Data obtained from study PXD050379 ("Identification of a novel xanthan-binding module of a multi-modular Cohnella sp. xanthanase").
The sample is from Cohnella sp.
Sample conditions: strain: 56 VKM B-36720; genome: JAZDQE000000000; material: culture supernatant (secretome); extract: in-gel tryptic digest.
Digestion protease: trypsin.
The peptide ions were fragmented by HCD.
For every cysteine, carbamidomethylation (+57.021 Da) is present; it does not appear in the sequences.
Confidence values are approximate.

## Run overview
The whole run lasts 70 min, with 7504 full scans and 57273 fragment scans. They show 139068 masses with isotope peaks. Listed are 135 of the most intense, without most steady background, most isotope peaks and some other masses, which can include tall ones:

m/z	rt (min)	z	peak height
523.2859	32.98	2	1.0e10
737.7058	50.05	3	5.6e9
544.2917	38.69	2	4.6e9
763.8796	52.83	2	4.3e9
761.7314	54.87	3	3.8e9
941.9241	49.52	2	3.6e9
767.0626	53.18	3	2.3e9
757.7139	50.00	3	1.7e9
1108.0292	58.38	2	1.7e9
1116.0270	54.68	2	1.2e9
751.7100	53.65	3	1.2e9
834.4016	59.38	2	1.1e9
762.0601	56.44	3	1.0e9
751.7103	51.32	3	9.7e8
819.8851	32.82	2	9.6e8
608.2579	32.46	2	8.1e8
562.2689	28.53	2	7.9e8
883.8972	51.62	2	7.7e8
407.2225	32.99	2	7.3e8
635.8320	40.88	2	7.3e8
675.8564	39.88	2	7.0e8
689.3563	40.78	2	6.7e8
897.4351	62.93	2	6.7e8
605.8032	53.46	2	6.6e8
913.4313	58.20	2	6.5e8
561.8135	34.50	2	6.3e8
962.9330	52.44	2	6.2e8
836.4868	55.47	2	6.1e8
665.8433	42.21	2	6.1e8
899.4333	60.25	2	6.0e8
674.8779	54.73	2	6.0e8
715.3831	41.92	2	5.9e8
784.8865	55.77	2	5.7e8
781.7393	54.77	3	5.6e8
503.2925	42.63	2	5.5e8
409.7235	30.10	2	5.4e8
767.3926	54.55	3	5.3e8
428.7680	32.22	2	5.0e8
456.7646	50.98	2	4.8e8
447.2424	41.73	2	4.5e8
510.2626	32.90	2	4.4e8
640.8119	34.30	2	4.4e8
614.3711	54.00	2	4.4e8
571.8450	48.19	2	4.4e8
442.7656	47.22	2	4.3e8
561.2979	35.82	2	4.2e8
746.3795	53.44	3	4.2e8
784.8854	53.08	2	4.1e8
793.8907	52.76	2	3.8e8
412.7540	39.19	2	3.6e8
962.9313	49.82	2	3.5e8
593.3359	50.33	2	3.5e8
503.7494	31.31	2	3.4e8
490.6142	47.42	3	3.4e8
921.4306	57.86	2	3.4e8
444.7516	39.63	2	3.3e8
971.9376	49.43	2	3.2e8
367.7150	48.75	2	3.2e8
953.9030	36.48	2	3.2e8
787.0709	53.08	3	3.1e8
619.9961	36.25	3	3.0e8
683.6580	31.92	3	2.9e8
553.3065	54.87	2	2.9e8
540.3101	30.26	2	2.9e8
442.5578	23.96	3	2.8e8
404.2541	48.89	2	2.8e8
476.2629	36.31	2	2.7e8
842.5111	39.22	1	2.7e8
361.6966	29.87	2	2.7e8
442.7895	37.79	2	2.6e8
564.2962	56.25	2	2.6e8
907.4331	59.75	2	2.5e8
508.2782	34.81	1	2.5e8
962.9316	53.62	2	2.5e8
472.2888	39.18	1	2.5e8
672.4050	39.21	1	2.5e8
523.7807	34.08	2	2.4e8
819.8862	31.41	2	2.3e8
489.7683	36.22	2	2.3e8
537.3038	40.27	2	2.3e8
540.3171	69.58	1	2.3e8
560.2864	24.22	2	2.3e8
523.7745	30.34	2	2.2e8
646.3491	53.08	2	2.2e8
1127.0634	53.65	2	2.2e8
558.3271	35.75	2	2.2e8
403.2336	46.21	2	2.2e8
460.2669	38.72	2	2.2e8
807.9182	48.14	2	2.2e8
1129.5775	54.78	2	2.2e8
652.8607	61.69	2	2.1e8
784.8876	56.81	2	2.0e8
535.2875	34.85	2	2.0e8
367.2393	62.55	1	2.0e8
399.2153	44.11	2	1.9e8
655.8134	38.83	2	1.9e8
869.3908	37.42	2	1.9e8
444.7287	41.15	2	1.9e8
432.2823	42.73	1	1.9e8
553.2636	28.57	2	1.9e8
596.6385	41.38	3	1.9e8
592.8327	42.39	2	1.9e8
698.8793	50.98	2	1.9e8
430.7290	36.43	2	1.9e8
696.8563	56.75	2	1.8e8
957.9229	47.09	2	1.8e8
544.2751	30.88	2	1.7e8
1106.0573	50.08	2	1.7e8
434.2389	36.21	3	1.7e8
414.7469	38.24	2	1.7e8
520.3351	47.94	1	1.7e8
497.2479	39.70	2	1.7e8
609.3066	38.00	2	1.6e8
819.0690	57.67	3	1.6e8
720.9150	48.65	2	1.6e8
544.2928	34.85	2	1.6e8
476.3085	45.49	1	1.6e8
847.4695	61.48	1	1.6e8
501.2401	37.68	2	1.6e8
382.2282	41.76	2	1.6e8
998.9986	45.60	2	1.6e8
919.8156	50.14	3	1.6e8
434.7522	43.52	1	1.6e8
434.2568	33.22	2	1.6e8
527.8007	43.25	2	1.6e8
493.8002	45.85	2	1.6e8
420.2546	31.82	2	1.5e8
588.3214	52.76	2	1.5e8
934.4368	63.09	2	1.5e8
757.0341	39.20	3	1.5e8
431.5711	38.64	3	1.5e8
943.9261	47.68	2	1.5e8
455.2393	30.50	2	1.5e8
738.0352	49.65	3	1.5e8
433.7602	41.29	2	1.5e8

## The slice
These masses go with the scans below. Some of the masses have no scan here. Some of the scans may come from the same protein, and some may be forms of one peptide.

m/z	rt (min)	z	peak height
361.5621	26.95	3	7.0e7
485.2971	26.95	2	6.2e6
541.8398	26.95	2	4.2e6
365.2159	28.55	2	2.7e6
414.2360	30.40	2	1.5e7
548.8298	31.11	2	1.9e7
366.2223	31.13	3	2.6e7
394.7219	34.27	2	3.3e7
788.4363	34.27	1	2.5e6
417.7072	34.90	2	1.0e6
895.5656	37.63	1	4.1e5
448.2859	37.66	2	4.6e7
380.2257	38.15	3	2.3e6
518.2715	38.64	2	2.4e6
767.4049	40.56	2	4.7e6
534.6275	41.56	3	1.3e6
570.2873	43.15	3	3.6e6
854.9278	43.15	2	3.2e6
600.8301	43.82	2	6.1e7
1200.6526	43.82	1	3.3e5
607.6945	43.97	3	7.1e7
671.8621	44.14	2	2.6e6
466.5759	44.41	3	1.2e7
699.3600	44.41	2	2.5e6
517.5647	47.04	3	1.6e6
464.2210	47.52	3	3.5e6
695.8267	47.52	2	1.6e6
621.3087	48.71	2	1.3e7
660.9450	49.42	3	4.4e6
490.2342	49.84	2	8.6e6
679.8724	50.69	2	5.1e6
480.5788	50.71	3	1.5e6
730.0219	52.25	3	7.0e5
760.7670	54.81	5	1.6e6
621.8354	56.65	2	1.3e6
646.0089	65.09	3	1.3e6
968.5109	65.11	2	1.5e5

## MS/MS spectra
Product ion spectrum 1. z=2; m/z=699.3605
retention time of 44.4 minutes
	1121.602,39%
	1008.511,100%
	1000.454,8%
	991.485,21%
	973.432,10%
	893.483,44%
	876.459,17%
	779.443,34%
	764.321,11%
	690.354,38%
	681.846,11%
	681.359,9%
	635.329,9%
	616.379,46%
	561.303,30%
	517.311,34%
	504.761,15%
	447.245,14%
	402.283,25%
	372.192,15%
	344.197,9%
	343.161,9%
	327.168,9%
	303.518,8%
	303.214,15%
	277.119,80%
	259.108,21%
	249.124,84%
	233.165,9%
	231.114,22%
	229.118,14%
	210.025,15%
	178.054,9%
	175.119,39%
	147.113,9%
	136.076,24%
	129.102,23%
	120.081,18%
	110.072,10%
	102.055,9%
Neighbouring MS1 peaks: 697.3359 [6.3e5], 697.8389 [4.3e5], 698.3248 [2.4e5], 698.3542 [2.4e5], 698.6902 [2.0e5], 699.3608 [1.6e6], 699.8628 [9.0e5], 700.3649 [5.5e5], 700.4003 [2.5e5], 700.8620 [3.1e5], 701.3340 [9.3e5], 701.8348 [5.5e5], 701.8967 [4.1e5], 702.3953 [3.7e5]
Marked peaks:
102.055 → a1
120.081 → Imm-F
136.076 → Imm-Y
175.119 → y1
229.118 → internal ID
249.124 → a2
259.108 → b2-18
277.119 → b2
303.214 → y2
343.161 → internal IDN
372.192 → b3-18
402.283 → y3
447.245 → y7^2+
504.761 → y8^2+
517.311 → y4
561.303 → y9^2+
616.379 → y5
690.354 → parent-18^2+
764.321 → b6-18
779.443 → y6
876.459 → y7-17
893.483 → y7
991.485 → y8-17
1008.511 → y8
1121.602 → y9
Proposed sequence: EFIDNYVDVKR - 99%

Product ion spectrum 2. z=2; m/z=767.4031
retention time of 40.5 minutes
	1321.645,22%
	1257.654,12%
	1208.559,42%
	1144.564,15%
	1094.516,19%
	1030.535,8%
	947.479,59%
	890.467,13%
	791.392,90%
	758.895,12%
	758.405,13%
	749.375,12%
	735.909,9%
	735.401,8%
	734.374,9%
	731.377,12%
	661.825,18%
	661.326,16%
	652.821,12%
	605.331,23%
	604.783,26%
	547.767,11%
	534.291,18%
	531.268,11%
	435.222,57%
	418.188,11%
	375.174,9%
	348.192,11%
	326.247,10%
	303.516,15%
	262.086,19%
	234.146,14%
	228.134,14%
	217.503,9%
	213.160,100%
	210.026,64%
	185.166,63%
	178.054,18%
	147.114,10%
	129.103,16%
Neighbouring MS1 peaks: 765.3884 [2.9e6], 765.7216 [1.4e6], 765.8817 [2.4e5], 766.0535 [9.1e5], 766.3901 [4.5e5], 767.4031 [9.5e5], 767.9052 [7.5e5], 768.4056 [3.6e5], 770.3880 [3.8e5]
Marked peaks:
129.103 → y1-18
147.114 → y1
185.166 → a2
213.160 → b2
228.134 → internal IN
234.146 → y2
262.086 → internal NM[Oxidation]
326.247 → b3
348.192 → y3
375.174 → internal INM[Oxidation]
418.188 → y4-17
435.222 → y4
534.291 → y5
547.767 → y11^2+
604.783 → y12^2+
605.331 → y6
652.821 → y13-17^2+
661.326 → y13^2+
661.825 → y13^2+ iso1
734.374 → y7
735.401 → parent-64^2+
735.909 → parent-64^2+ iso1
758.405 → parent-18^2+
758.895 → parent-17^2+
791.392 → y8
890.467 → y9
947.479 → y10
1094.516 → y11
1144.564 → y12-64
1208.559 → y12
1257.654 → y13-64
1321.645 → y13
Proposed sequence: IVINM[Oxidation]GVGEAVSNSK - 99%

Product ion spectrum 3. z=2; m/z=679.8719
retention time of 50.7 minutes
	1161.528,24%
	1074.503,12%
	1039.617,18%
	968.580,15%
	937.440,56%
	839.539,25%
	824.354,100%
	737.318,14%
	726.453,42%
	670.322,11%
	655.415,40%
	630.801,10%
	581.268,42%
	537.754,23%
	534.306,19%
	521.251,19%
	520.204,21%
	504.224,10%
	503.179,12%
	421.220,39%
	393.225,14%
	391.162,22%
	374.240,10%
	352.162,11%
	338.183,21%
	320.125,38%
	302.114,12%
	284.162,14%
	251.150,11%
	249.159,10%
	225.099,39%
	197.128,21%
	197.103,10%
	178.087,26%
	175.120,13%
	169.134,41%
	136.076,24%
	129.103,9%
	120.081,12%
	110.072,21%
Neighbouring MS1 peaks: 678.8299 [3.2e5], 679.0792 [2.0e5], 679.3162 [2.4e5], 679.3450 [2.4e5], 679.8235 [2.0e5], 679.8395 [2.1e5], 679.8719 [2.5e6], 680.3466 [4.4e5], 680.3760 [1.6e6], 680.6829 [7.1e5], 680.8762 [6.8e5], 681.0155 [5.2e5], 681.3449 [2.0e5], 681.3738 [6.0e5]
Marked peaks:
129.103 → y1-18
136.076 → Imm-Y
178.087 → a1
302.114 → b2-18
320.125 → b2
374.240 → y3
391.162 → b3
503.179 → b4-17
520.204 → b4
655.415 → y6
726.453 → y7
839.539 → y8
968.580 → y9
1039.617 → y10
Proposed sequence: [Acetyl]-YNAEIAPALVQK - 80%; or something unlisted - 20%

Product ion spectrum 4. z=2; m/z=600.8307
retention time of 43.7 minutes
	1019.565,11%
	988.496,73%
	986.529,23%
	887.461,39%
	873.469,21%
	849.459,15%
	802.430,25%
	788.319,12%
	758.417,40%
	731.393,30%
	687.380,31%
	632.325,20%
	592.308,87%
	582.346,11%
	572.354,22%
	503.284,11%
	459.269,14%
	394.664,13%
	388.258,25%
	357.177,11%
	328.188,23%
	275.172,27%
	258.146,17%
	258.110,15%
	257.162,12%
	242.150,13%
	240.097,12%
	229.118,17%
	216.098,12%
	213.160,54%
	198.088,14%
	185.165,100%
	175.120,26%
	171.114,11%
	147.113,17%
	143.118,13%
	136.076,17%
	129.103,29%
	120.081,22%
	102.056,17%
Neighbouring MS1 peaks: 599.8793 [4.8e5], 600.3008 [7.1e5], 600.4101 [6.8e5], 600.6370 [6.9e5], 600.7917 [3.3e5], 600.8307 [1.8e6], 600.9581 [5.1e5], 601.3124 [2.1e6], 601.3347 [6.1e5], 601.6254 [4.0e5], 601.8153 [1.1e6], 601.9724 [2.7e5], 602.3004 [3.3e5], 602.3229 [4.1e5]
Marked peaks:
102.056 → Imm-E
129.103 → y1-18
143.118 → internal AV-28
147.113 → y1
171.114 → internal AV
185.165 → a2
213.160 → b2
229.118 → internal LD
242.150 → internal LQ
257.162 → y2-18
258.110 → internal DAA
258.146 → y2-17
275.172 → y2
328.188 → b3
357.177 → internal DLQ
388.258 → y3
503.284 → y4
592.308 → parent-17^2+
632.325 → y5
731.393 → y6
802.430 → y7
873.469 → y8
988.496 → y9
Proposed sequence: VLDAAVEDLQK - 99%

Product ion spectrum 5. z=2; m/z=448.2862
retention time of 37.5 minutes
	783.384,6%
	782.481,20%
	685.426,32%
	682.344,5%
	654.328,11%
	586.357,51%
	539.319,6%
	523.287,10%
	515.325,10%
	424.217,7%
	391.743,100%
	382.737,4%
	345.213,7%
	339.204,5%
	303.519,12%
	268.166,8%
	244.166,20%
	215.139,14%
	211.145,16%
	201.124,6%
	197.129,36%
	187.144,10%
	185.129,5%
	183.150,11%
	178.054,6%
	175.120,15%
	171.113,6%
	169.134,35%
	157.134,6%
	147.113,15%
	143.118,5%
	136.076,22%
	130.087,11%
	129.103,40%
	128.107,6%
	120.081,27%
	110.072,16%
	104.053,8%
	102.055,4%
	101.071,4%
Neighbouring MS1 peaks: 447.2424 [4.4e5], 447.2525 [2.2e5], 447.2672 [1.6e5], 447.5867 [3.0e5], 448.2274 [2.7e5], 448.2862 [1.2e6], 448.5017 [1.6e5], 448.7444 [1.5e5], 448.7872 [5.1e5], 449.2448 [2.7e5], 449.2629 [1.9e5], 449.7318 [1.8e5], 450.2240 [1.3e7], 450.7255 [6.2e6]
Marked peaks:
129.103 → y1-18
130.087 → y1-17
143.118 → internal VA-28
147.113 → y1
169.134 → internal PV-28
171.113 → internal VA
183.150 → a2
197.129 → internal PV
201.124 → internal VT
211.145 → b2
244.166 → y2
268.166 → internal PVA
339.204 → internal PVAA
345.213 → y3
382.737 → y8-18^2+
391.743 → y8^2+
515.325 → y5
539.319 → internal PVAAVT
586.357 → y6
685.426 → y7
782.481 → y8
Proposed sequence: IPVAAVTPK - 99%

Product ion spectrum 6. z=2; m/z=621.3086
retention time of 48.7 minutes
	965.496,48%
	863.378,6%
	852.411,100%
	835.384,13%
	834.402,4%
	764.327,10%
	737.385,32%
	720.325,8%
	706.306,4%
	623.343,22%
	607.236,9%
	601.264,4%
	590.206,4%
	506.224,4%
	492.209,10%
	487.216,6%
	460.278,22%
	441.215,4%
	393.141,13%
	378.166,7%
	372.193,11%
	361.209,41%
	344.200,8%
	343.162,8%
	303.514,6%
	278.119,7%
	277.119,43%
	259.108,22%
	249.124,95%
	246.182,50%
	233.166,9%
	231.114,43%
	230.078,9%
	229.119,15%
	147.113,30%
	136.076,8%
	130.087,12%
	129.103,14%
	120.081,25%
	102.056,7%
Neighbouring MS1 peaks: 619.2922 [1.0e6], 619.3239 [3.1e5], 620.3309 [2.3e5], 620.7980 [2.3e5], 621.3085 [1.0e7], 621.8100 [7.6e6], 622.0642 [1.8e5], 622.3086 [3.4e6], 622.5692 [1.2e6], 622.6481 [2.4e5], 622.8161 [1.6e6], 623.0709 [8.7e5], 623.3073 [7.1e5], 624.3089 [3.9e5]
Relative to scan 1, this peptide measures about 156.10 Da lighter. Recurring here: scan 1's b2. Moved by the same mass: scan 1's y2 to 147.113 (y1 here), y3 to 246.182 (y2 here), y4 to 361.209 (y3 here), y5 to 460.278 (y4 here), y6 to 623.343 (y5 here).
Marked peaks:
102.056 → a1
120.081 → Imm-F
129.103 → y1-18
130.087 → y1-17
136.076 → Imm-Y
147.113 → y1
229.119 → internal ID
230.078 → internal DN
246.182 → y2
249.124 → a2
259.108 → b2-18
277.119 → b2
343.162 → internal IDN
361.209 → y3
372.193 → b3-18
378.166 → internal YVD
393.141 → internal DNY
460.278 → y4
487.216 → b4-18
492.209 → internal DNYV
506.224 → internal IDNY
601.264 → b5-18
623.343 → y5
737.385 → y6
764.327 → b6-18
834.402 → y7-18
835.384 → y7-17
852.411 → y7
965.496 → y8
Proposed sequence: EFIDNYVDVK - 99%

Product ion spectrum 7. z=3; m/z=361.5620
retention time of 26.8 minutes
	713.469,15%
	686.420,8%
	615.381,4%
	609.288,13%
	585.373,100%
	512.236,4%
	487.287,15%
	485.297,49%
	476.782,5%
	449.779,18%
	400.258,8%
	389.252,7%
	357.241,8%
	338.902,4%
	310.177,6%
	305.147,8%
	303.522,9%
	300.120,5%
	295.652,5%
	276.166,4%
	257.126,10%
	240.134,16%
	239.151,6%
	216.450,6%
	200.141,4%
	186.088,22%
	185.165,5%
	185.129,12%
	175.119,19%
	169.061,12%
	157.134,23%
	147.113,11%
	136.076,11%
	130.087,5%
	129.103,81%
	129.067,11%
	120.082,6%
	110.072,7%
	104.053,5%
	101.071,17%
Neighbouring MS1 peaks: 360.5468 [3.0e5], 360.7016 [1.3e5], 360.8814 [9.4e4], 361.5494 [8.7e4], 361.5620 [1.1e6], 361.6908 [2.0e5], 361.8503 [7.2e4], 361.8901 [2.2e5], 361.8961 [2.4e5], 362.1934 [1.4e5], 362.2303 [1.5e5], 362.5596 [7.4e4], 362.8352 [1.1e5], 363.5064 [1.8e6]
Marked peaks:
101.071 → Imm-Q
129.067 → internal AG
157.134 → a2
175.119 → y1
185.129 → b2
186.088 → internal GQ
257.126 → internal AGQ
276.166 → y2
357.241 → y6^2+
389.252 → y3
449.779 → y8^2+
476.782 → y9-17^2+
485.297 → y9^2+
585.373 → y5
713.469 → y6
Proposed sequence: IAGQKPVITR - 99%

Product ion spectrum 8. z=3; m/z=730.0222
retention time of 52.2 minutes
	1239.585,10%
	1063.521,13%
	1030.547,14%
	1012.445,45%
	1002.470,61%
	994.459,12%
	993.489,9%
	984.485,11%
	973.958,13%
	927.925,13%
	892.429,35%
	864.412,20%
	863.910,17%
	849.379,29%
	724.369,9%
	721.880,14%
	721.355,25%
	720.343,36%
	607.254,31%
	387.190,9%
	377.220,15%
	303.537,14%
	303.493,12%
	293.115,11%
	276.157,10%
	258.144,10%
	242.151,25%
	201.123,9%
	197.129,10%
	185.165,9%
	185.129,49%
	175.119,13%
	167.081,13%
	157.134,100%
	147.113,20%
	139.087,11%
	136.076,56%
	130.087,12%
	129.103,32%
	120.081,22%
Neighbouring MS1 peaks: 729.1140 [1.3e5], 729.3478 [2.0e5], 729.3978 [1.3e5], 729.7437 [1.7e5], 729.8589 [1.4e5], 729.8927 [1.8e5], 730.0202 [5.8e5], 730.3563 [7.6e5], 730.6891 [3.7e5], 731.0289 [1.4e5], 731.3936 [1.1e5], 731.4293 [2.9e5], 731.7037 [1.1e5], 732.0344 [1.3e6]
Marked peaks:
120.081 → Imm-F
129.103 → y1-18
130.087 → y1-17
136.076 → Imm-Y
147.113 → y1
157.134 → a2
185.129 → b2
201.123 → internal LS
242.151 → b3
258.144 → y2-18
276.157 → y2
293.115 → internal YE
387.190 → y3-18
607.254 → y5
720.343 → y6
849.379 → y7
863.910 → y14^2+
864.412 → y14^2+ iso1
892.429 → b16^2+
973.958 → y16^2+
1002.470 → y17^2+
1012.445 → y8
1063.521 → b10
1239.585 → y10
Proposed sequence: ALGYGPFDKNIYELSDEEK - 99%

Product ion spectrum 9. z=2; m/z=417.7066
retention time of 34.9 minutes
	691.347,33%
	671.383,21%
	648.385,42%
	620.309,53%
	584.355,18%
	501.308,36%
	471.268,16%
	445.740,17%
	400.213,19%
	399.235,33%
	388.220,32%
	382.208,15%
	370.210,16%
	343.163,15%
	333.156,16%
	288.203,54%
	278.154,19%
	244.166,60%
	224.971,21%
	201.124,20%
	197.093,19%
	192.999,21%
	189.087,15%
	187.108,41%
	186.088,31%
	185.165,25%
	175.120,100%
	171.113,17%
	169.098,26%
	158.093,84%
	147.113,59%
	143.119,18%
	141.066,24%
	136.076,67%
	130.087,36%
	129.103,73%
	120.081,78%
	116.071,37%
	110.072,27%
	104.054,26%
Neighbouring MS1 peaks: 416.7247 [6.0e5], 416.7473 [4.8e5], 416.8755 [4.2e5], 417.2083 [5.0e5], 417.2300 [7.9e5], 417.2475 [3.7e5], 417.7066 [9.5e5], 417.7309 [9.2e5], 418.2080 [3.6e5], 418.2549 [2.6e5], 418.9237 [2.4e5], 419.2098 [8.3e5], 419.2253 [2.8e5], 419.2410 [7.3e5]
Marked peaks:
104.054 → Imm-M
116.071 → a1
129.103 → y1-18
130.087 → y1-17
147.113 → y1
187.108 → a2
197.093 → b2-18
278.154 → y2
343.163 → internal DNL
620.309 → y5
691.347 → y6
Proposed sequence: [Acetyl]-TADNLMK - 90%

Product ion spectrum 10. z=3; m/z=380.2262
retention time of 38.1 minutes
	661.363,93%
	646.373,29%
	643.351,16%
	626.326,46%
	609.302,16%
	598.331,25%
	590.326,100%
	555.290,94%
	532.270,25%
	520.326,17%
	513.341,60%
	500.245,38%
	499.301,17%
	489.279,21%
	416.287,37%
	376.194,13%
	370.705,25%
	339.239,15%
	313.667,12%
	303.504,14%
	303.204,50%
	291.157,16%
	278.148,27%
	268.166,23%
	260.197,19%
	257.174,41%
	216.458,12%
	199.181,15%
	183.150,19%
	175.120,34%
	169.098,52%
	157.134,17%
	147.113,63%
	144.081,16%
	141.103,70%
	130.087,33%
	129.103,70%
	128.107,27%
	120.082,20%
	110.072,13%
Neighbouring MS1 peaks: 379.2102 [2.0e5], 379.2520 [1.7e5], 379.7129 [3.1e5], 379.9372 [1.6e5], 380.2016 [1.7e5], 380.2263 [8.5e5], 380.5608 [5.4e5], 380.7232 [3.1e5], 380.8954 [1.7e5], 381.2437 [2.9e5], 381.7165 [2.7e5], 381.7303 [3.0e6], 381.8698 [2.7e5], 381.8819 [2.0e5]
Marked peaks:
128.107 → a1
129.103 → y1-18
130.087 → y1-17
147.113 → y1
257.174 → y5^2+
268.166 → internal PIG
278.148 → b4^2+
303.204 → y3
313.667 → b5^2+
416.287 → y4
513.341 → y5
555.290 → b4
598.331 → a5
609.302 → b5-17
626.326 → b5
Proposed sequence: [Acetyl]-LRENAPIGVK - 70%; or something unlisted - 30%

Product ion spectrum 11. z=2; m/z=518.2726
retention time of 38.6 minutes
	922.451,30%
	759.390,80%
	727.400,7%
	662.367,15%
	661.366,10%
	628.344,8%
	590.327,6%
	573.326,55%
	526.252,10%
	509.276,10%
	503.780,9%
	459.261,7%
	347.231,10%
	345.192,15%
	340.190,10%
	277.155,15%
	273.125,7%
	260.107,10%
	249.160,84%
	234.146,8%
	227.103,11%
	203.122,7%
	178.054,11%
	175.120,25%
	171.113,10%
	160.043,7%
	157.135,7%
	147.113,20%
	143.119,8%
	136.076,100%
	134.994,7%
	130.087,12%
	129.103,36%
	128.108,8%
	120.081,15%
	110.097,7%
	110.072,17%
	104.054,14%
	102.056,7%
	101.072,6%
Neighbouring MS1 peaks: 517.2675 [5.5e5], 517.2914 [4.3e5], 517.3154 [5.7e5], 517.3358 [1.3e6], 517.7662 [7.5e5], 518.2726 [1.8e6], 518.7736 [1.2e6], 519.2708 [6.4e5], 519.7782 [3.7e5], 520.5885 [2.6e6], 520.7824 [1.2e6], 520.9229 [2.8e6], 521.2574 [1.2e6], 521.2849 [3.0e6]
Marked peaks:
102.056 → Imm-E
129.103 → y1-18
130.087 → y1-17
136.076 → Imm-Y
147.113 → y1
227.103 → internal EP
234.146 → y2
249.160 → a2
277.155 → b2
340.190 → internal PEL
347.231 → y3
573.326 → y5
759.390 → y7
922.451 → y8
Proposed sequence: LYGEPELSK - 99%

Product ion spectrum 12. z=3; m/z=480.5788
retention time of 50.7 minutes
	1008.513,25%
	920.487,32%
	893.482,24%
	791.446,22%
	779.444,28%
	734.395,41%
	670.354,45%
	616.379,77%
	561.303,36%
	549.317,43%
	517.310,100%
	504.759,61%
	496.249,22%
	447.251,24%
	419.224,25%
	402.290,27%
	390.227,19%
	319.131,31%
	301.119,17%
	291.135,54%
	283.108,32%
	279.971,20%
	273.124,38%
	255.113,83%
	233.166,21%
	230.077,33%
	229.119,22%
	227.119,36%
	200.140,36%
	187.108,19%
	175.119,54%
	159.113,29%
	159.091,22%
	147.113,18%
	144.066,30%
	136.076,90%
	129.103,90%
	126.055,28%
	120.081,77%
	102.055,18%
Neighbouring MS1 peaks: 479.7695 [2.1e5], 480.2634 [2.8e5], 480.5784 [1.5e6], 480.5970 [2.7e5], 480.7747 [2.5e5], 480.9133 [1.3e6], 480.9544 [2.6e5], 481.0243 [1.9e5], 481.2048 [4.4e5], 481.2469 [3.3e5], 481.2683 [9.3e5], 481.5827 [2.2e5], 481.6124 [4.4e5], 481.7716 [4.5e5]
Relative to scan 1, this peptide measures about 42.01 Da heavier. Recurring here: scan 1's y4, y5, y6, y7, y7^2+, y8, y8^2+ and y9^2+. Shifted by that mass: that scan's b2 to 319.131.
Marked peaks:
102.055 → Imm-E
120.081 → Imm-F
136.076 → Imm-Y
144.066 → a1
175.119 → y1
229.119 → internal ID
230.077 → internal DN
291.135 → a2
301.119 → b2-18
319.131 → b2
390.227 → y6^2+
402.290 → y3
447.251 → y7^2+
496.249 → y8-17^2+
504.759 → y8^2+
517.310 → y4
561.303 → y9^2+
616.379 → y5
779.444 → y6
893.482 → y7
1008.513 → y8
Proposed sequence: [Acetyl]-EFIDNYVDVKR - 75%; or something unlisted - 25%

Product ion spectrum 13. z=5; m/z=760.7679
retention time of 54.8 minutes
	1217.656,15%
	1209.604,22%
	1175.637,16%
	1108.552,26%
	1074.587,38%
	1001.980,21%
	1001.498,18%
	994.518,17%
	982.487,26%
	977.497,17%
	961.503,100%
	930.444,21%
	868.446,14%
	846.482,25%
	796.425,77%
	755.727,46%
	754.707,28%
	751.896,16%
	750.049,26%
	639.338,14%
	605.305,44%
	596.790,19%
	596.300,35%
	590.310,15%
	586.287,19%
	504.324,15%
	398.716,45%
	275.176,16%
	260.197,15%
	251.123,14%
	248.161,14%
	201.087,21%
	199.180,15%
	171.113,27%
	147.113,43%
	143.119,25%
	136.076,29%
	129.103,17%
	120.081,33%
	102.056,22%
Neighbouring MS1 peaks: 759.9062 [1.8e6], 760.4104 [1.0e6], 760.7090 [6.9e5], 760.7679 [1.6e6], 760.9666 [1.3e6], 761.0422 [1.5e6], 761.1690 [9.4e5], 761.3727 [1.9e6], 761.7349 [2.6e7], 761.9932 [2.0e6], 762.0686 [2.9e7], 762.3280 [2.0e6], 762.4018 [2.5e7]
Marked peaks:
102.056 → Imm-E
120.081 → Imm-F
129.103 → y1-18
136.076 → Imm-Y
143.119 → a2
147.113 → y1
171.113 → b2
398.716 → y6^2+
586.287 → y4
796.425 → y6
982.487 → y8
Proposed sequence: VATFMPKPLFGDN[Deamidated]GSGMHVHTSIFNEGEPLFYEK with an M+2 precursor - 50%; or VATFMPKPLFGDNGSGMHVHTSIFN[Deamidated]EGEPLFYEK with an M+2 precursor - 5%; or something unlisted - 45%

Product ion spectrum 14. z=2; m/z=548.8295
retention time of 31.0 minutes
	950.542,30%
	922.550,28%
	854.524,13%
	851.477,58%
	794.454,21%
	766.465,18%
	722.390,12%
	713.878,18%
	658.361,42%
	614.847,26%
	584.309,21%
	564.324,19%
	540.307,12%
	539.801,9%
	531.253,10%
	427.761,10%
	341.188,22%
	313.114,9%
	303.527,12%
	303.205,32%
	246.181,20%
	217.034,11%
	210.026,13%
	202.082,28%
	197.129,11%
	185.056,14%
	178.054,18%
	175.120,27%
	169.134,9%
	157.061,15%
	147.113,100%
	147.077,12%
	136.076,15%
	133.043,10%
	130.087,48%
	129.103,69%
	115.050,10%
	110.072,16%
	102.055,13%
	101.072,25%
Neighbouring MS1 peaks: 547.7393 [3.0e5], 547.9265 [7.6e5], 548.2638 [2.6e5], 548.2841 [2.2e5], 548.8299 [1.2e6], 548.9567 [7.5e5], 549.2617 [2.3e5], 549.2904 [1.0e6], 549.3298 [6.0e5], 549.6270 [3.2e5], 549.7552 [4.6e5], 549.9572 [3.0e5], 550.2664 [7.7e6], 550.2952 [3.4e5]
Marked peaks:
102.055 → Imm-E
129.103 → y1-18
130.087 → y1-17
147.113 → y1
246.181 → y2
303.205 → y3
341.188 → b6^2+
584.309 → b5
794.454 → b7
851.477 → b8
922.550 → a9
950.542 → b9
Proposed sequence: LRENAPIGVK - 95%

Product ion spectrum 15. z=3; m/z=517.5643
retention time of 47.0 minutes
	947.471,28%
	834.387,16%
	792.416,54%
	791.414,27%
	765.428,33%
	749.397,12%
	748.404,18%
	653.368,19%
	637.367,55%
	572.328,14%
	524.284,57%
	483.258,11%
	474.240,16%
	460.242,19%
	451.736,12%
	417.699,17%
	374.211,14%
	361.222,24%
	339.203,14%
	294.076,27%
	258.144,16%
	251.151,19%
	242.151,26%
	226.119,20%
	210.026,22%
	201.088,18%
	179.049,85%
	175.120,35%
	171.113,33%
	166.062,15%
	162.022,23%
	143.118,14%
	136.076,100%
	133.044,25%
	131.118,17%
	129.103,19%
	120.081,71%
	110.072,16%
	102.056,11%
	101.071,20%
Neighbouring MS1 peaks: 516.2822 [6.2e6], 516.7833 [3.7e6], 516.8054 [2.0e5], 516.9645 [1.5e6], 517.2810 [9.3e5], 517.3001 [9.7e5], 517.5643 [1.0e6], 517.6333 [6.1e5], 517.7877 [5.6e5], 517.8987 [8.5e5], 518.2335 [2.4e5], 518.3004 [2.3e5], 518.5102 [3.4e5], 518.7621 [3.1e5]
Marked peaks:
102.056 → Imm-E
110.072 → Imm-H
120.081 → Imm-F
133.044 → Imm-C(cam)
136.076 → Imm-Y
179.049 → y1
251.151 → b2
294.076 → y2
417.699 → b7^2+
474.240 → b8^2+
834.387 → b7
947.471 → b8
Proposed sequence: IHPHEYGLYFDC - 90%

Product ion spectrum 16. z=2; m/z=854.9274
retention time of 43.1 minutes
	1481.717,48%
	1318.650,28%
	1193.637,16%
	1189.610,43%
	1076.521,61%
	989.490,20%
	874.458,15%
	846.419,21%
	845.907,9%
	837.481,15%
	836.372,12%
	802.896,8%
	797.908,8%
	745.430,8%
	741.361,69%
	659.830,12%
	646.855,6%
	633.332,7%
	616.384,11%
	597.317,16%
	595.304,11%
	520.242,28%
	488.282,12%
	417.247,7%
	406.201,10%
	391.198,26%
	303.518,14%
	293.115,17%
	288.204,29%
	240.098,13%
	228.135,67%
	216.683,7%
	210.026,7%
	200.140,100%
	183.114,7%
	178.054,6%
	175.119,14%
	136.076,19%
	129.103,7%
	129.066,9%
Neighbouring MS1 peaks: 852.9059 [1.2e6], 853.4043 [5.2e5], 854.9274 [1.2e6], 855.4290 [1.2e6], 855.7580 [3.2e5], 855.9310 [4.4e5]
Marked peaks:
136.076 → Imm-Y
175.119 → y1
200.140 → a2
228.135 → b2
288.204 → y2
293.115 → internal YE
391.198 → b3
406.201 → internal IYE
417.247 → y3
488.282 → y4
520.242 → b4
595.304 → y10^2+
616.384 → y5
633.332 → b5
659.830 → y11^2+
741.361 → y12^2+
745.430 → y6
797.908 → y13^2+
846.419 → parent-17^2+
874.458 → y7
989.490 → y8
1076.521 → y9
1189.610 → y10
1318.650 → y11
1481.717 → y12
Proposed sequence: NIYELSDEEKAEIR - 99%

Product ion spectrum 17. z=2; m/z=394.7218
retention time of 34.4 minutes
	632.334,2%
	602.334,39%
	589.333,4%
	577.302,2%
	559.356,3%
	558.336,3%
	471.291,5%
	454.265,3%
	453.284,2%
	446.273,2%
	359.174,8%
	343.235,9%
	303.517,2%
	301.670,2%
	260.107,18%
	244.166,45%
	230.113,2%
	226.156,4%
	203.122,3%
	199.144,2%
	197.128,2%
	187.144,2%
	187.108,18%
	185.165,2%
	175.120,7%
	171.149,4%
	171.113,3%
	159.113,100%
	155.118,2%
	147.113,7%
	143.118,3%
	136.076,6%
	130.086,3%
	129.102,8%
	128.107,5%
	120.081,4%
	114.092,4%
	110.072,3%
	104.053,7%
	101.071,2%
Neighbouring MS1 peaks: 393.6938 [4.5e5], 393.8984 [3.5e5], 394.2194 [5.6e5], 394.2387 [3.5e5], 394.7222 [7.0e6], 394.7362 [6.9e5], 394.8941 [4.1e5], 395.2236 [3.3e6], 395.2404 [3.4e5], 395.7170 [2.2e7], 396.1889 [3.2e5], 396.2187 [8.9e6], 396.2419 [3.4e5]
Marked peaks:
101.071 → Imm-Q
104.053 → Imm-M
129.102 → y1-18
130.086 → y1-17
147.113 → y1
159.113 → a2
187.108 → b2
197.128 → internal VP
226.156 → y2-18
244.166 → y2
260.107 → internal MQ
301.670 → y5^2+
343.235 → y3
359.174 → internal VMQ
453.284 → y4-18
454.265 → y4-17
471.291 → y4
602.334 → y5
Proposed sequence: SVMQVPK - 99%

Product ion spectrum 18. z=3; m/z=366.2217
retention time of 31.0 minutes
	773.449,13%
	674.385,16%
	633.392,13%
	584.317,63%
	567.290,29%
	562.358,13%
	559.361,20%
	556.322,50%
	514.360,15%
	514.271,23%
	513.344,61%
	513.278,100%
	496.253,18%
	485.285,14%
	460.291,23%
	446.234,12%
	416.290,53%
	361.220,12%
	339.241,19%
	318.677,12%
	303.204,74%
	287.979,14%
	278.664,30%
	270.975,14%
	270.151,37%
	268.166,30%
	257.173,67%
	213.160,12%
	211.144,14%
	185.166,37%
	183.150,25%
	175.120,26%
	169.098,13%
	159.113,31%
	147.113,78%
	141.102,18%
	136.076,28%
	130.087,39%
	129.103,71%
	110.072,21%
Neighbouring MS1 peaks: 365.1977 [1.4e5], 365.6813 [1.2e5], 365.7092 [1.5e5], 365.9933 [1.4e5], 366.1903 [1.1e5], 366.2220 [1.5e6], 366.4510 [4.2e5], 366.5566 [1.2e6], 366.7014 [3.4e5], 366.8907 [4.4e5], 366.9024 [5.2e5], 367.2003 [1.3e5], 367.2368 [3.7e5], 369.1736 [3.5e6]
The same neutral mass as scan 14, in a different charge state and at about the same time. The peaks in common include scan 14's b5, y1 and y3.
Marked peaks:
129.103 → y1-18
130.087 → y1-17
141.102 → internal AP-28
147.113 → y1
169.098 → internal AP
183.150 → internal PI-28
211.144 → internal PI
257.173 → y5^2+
268.166 → internal PIG
303.204 → y3
416.290 → y4
485.285 → a4
496.253 → b4-17
513.278 → b4
513.344 → y5
556.322 → a5
567.290 → b5-17
584.317 → b5
Proposed sequence: LRENAPIGVK - 99%

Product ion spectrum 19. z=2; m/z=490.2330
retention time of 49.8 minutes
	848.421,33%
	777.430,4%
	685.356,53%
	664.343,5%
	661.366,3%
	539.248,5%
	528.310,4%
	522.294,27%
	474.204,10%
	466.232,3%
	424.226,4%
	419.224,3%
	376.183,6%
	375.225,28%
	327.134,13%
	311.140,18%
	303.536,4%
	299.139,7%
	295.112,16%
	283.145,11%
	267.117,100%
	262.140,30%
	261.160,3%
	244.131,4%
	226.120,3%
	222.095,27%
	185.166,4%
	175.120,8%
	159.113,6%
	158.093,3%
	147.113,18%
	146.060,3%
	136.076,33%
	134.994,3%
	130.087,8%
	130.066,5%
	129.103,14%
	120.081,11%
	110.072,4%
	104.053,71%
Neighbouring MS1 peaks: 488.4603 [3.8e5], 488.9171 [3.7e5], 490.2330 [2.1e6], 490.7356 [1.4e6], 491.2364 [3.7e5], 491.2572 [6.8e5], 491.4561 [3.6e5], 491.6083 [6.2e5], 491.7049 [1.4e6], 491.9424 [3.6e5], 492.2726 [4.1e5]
Marked peaks:
104.053 → Imm-M
120.081 → Imm-F
129.103 → y1-18
130.087 → y1-17
136.076 → Imm-Y
147.113 → y1
244.131 → y2-18
261.160 → internal FL
262.140 → y2
267.117 → a2
283.145 → internal YF-28
295.112 → b2
299.139 → internal YY-28
311.140 → internal YF
327.134 → internal YY
375.225 → y3
424.226 → internal YFL
474.204 → internal YYF
522.294 → y4
539.248 → internal YFLD
685.356 → y5
848.421 → y6
Proposed sequence: MYYFLDK - 99%

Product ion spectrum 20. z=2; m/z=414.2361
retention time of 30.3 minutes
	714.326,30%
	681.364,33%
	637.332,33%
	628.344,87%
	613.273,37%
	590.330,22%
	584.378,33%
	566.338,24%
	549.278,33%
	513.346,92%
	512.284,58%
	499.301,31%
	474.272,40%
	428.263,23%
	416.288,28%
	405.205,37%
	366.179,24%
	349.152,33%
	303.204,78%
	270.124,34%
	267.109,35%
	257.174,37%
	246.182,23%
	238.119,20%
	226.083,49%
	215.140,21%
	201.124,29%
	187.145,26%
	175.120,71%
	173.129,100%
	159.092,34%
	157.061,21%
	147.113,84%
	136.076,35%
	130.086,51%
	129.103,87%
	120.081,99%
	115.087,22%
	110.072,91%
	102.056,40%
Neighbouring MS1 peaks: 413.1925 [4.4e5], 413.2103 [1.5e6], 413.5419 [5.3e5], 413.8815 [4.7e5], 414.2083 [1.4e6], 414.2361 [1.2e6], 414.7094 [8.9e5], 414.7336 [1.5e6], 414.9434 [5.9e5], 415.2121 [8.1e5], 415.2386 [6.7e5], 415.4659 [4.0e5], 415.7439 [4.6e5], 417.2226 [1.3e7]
Relative to scan 18, the neutral mass is about 269.19 Da lighter. Shared peaks include that scan's y1, y3, y4, y5 and y5^2+.
Marked peaks:
102.056 → a1
129.103 → y1-18
130.086 → y1-17
147.113 → y1
226.083 → b2-18
246.182 → y2
257.174 → y5^2+
303.204 → y3
416.288 → y4
513.346 → y5
584.378 → y6
681.364 → b7
Proposed sequence: ENAPIGVK - 99%

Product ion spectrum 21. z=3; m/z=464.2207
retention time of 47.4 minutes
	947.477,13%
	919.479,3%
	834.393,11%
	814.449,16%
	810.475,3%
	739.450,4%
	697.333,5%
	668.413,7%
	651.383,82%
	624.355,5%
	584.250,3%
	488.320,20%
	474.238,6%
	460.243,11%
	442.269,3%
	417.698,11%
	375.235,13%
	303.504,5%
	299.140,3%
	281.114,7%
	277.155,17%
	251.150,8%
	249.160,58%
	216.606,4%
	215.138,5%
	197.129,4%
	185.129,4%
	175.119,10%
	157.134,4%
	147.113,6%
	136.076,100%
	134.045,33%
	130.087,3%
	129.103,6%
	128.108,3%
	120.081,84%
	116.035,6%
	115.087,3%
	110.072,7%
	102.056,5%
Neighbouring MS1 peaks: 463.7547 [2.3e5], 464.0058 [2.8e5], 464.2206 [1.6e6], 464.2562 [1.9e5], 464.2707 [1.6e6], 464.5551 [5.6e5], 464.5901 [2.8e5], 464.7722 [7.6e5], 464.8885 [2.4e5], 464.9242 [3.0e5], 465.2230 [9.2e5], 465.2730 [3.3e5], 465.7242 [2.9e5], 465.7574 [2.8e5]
Compared with scan 15, this peptide measures about 160.03 Da lighter. The peaks in common include scan 15's b2, b7, b7^2+, b8 and b8^2+. Moved by the same mass: that scan's y2 to 134.045 (y1 here).
Marked peaks:
102.056 → Imm-E
110.072 → Imm-H
116.035 → y1-18
120.081 → Imm-F
134.045 → y1
136.076 → Imm-Y
249.160 → internal LY-28
251.150 → b2
277.155 → internal LY
281.114 → y2
417.698 → b7^2+
474.238 → b8^2+
584.250 → internal PHEYG
697.333 → internal PHEYGL
834.393 → b7
919.479 → a8
947.477 → b8
Proposed sequence: IHPHEYGLYFD - 99%

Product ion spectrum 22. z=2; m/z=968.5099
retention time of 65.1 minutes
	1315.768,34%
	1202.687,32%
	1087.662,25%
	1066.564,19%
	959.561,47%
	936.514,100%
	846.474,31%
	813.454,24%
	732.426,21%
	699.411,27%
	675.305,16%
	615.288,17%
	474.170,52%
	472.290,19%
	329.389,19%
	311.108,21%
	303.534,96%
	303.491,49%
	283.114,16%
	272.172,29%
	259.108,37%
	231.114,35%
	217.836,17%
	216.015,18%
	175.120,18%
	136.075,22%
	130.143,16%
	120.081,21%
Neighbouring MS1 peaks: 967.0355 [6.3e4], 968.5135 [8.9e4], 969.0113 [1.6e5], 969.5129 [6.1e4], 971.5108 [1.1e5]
Marked peaks:
120.081 → Imm-F
136.075 → Imm-Y
175.120 → y1
272.172 → y2
283.114 → a2
311.108 → b2
472.290 → y4
474.170 → b3
699.411 → y6
813.454 → y13^2+
846.474 → y7
959.561 → y8
1087.662 → y9
1202.687 → y10
1315.768 → y11
Proposed sequence: M[Oxidation]YYFLDKLFNISLPR - 99%

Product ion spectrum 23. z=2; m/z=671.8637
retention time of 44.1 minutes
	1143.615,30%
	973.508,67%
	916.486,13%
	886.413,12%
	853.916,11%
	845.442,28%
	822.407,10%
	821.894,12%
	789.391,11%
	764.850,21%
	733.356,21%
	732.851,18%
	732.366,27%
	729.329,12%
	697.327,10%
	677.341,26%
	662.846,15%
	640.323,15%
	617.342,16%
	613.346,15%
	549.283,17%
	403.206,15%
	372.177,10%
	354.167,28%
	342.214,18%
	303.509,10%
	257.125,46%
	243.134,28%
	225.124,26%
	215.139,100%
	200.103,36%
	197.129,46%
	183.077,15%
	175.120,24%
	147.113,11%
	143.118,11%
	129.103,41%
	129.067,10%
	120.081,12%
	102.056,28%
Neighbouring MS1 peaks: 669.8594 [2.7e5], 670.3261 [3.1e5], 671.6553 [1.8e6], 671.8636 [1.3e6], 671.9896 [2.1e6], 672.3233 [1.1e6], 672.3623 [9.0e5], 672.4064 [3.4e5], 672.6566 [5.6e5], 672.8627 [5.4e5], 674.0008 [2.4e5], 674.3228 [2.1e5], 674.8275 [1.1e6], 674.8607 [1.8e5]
Marked peaks:
175.120 → y1
183.077 → b2-17
200.103 → b2
257.125 → b3
403.206 → y5
617.342 → y7
732.366 → y8
845.442 → y9
916.486 → y10
973.508 → y11
1143.615 → y13
Proposed sequence: AQGIGAIDTIGGGGR - 99%

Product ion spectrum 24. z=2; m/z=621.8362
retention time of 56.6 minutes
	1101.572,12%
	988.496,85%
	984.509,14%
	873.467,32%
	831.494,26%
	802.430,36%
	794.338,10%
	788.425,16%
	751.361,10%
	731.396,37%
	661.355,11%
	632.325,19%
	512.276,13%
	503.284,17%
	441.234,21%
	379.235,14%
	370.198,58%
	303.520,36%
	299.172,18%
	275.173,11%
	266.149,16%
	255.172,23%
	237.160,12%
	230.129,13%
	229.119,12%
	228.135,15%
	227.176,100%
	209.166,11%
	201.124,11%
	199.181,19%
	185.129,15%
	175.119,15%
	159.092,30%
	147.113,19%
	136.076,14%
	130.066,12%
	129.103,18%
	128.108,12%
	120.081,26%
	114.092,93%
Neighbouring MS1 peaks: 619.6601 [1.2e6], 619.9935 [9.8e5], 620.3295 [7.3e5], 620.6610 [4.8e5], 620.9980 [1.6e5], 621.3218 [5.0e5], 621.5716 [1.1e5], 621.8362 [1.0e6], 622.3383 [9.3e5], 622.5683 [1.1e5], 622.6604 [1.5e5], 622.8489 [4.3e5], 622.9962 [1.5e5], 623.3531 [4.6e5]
Compared with scan 4, this peptide measures about 42.01 Da heavier. Recurring here: scan 4's y1, y2, y4, y5, y6, y7, y8 and y9. Shifted by that mass: scan 4's b2 to 255.172, b3 to 370.198.
Marked peaks:
114.092 → a1
129.103 → y1-18
147.113 → y1
201.124 → internal LD-28
227.176 → a2
229.119 → internal LD
237.160 → b2-18
255.172 → b2
275.173 → y2
370.198 → b3
441.234 → b4
503.284 → y4
512.276 → b5
632.325 → y5
731.396 → y6
802.430 → y7
873.467 → y8
988.496 → y9
1101.572 → y10
Proposed sequence: [Acetyl]-VLDAAVEDLQK - 85%; or something unlisted - 15%

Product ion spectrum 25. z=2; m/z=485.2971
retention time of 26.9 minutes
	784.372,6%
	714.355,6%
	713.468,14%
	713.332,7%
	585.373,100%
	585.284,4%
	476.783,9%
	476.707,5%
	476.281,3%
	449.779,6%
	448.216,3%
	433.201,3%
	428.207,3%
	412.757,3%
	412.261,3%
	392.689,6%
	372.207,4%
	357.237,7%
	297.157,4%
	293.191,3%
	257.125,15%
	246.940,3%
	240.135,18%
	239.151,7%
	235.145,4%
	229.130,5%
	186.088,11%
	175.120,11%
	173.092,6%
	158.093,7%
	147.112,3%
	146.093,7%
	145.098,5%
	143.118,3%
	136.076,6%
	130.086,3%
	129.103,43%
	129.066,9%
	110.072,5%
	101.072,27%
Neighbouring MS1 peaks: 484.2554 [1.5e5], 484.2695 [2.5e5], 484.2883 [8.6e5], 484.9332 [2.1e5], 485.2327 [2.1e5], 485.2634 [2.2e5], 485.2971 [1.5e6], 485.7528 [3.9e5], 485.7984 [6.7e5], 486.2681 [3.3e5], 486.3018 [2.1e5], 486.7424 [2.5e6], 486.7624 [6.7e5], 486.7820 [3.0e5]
Compared with scan 7, the neutral mass is about 113.08 Da lighter. The two peak together, so the shorter may have broken off the longer in the ion source. The peaks in common include that scan's y1, y5, y6, y6^2+ and y8^2+.
Marked peaks:
101.072 → a2
129.066 → b2
158.093 → y1-17
175.120 → y1
186.088 → internal GQ
229.130 → a3
257.125 → b3
293.191 → y5^2+
357.237 → y6^2+
412.261 → y7-18^2+
412.757 → y7-17^2+
449.779 → y8^2+
476.783 → parent-17^2+
585.373 → y5
713.468 → y6
Proposed sequence: AGQKPVITR - 98%

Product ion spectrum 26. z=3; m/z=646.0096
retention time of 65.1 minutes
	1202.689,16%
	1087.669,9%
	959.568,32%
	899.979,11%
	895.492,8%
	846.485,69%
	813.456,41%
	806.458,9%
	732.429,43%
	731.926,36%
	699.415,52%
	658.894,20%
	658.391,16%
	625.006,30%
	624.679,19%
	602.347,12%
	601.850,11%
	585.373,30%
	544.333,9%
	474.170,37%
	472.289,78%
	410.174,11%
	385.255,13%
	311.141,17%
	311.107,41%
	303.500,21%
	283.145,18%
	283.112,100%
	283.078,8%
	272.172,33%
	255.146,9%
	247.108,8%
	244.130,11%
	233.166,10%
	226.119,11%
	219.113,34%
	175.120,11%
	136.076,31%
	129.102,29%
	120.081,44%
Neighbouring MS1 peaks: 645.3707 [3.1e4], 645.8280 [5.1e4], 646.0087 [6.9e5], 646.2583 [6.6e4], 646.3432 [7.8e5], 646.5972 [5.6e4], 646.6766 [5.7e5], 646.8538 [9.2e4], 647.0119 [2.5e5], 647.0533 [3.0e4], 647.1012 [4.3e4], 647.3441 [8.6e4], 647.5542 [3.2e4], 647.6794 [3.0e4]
Same neutral mass as scan 22, at another charge and at about the same time. The peaks in common include that scan's y2, y4, y6, y7, y8, y9, y10 and y13^2+.
Marked peaks:
120.081 → Imm-F
136.076 → Imm-Y
175.120 → y1
244.130 → internal DK
247.108 → b2-64
255.146 → y2-17
272.172 → y2
283.112 → a2
283.145 → internal YF-28
311.107 → b2
311.141 → internal YF
385.255 → y3
410.174 → b3-64
472.289 → y4
474.170 → b3
544.333 → y9^2+
585.373 → y5
601.850 → y10^2+
602.347 → y10^2+ iso1
658.391 → y11^2+
658.894 → y11^2+ iso1
699.415 → y6
731.926 → y12^2+
732.429 → y12^2+ iso1
813.456 → y13^2+
846.485 → y7
959.568 → y8
1087.669 → y9
1202.689 → y10
Proposed sequence: M[Oxidation]YYFLDKLFNISLPR - 99%

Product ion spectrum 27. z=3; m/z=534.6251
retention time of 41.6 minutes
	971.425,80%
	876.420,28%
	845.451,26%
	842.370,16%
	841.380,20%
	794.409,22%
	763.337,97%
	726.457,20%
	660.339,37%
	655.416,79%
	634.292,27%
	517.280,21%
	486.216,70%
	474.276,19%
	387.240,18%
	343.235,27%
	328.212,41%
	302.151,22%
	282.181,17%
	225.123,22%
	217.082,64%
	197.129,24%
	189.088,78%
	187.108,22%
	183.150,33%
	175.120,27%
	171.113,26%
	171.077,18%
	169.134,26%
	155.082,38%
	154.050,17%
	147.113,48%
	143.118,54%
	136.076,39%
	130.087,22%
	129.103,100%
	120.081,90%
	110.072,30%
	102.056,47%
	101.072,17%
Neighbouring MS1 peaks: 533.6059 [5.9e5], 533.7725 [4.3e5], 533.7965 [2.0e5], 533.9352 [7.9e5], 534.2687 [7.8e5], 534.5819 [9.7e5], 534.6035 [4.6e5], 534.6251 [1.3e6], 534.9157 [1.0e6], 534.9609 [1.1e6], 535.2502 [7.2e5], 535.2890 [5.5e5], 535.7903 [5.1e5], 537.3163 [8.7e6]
Marked peaks:
101.072 → Imm-Q
102.056 → a1
129.103 → y1-18
130.087 → y1-17
136.076 → Imm-Y
147.113 → y1
282.181 → internal IAP
328.212 → y6^2+
634.292 → b5
655.416 → y6
726.457 → y7
763.337 → b6
876.420 → b7
Proposed sequence: ERYNAEIAPALVQK - 90%

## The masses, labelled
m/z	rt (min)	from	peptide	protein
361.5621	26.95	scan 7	IAGQKPVITR	rplE
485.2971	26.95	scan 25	AGQKPVITR	rplE
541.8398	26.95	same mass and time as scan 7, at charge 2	IAGQKPVITR	rplE
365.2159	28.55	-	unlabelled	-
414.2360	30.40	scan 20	ENAPIGVK	rplE
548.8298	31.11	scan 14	LRENAPIGVK	rplE
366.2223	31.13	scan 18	LRENAPIGVK	rplE
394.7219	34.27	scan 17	SVMQVPK	rplE
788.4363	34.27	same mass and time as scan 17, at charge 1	SVMQVPK	rplE
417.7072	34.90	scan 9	[Acetyl]-TADNLMK	glnA
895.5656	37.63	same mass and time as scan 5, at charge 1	IPVAAVTPK	glnA
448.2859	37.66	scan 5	IPVAAVTPK	glnA
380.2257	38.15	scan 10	[Acetyl]-LRENAPIGVK (uncertain)	rplE, if the peptide is right
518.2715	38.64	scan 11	LYGEPELSK	hisS
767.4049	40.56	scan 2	IVINM[Oxidation]GVGEAVSNSK	rplE
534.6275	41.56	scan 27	ERYNAEIAPALVQK	rplE
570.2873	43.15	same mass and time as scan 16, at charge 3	NIYELSDEEKAEIR	glnA
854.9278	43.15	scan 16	NIYELSDEEKAEIR	glnA
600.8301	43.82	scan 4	VLDAAVEDLQK	rplE
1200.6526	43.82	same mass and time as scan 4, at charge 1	VLDAAVEDLQK	rplE
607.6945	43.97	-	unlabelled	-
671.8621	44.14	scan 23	AQGIGAIDTIGGGGR	hisS
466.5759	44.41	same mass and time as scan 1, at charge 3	EFIDNYVDVKR	glnA
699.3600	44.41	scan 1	EFIDNYVDVKR	glnA
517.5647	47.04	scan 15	IHPHEYGLYFDC	glnA
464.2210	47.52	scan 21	IHPHEYGLYFD	glnA
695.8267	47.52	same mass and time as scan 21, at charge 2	IHPHEYGLYFD	glnA
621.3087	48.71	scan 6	EFIDNYVDVK	glnA
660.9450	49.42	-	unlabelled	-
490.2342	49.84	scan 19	MYYFLDK	rplE
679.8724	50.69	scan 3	[Acetyl]-YNAEIAPALVQK (uncertain)	rplE, if the peptide is right
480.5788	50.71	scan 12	[Acetyl]-EFIDNYVDVKR (uncertain)	glnA, if the peptide is right
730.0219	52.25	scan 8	ALGYGPFDKNIYELSDEEK	glnA
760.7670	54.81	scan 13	VATFMPKPLFGDN[Deamidated]GSGMHVHTSIFNEGEPLFYEK with an M+2 precursor (uncertain)	glnA, if the peptide is right
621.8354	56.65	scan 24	[Acetyl]-VLDAAVEDLQK	rplE
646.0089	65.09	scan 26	M[Oxidation]YYFLDKLFNISLPR	rplE
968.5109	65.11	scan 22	M[Oxidation]YYFLDKLFNISLPR	rplE

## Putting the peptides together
- Scans 1, 5, 6, 8, 9, 15, 16 and 21: 8 peptides of Glutamine synthetase (glnA, A0ABT6TCY0, Cohnella hashimotonis). These scans cover residues 231-237, 346-354, 392-414, 443-453 and 463-474 of its 474 residues. Scans 12 and 13 may belong here too.
- Scans 2, 4, 7, 14, 17, 18, 19, 20, 22, 24, 25, 26 and 27: 10 peptides of Large ribosomal subunit protein uL5 (rplE, A0ABT6T991, Cohnella hashimotonis). These scans cover residues 7-20, 25-31, 35-70, 80-89 and 97-111 of its 180 residues. Scans 3 and 10 may belong here too.
- Scans 11 and 23: 2 peptides of Histidine--tRNA ligase (hisS, A0ABT6TGG7, Cohnella hashimotonis). These scans cover residues 95-103 and 269-283 of its 426 residues.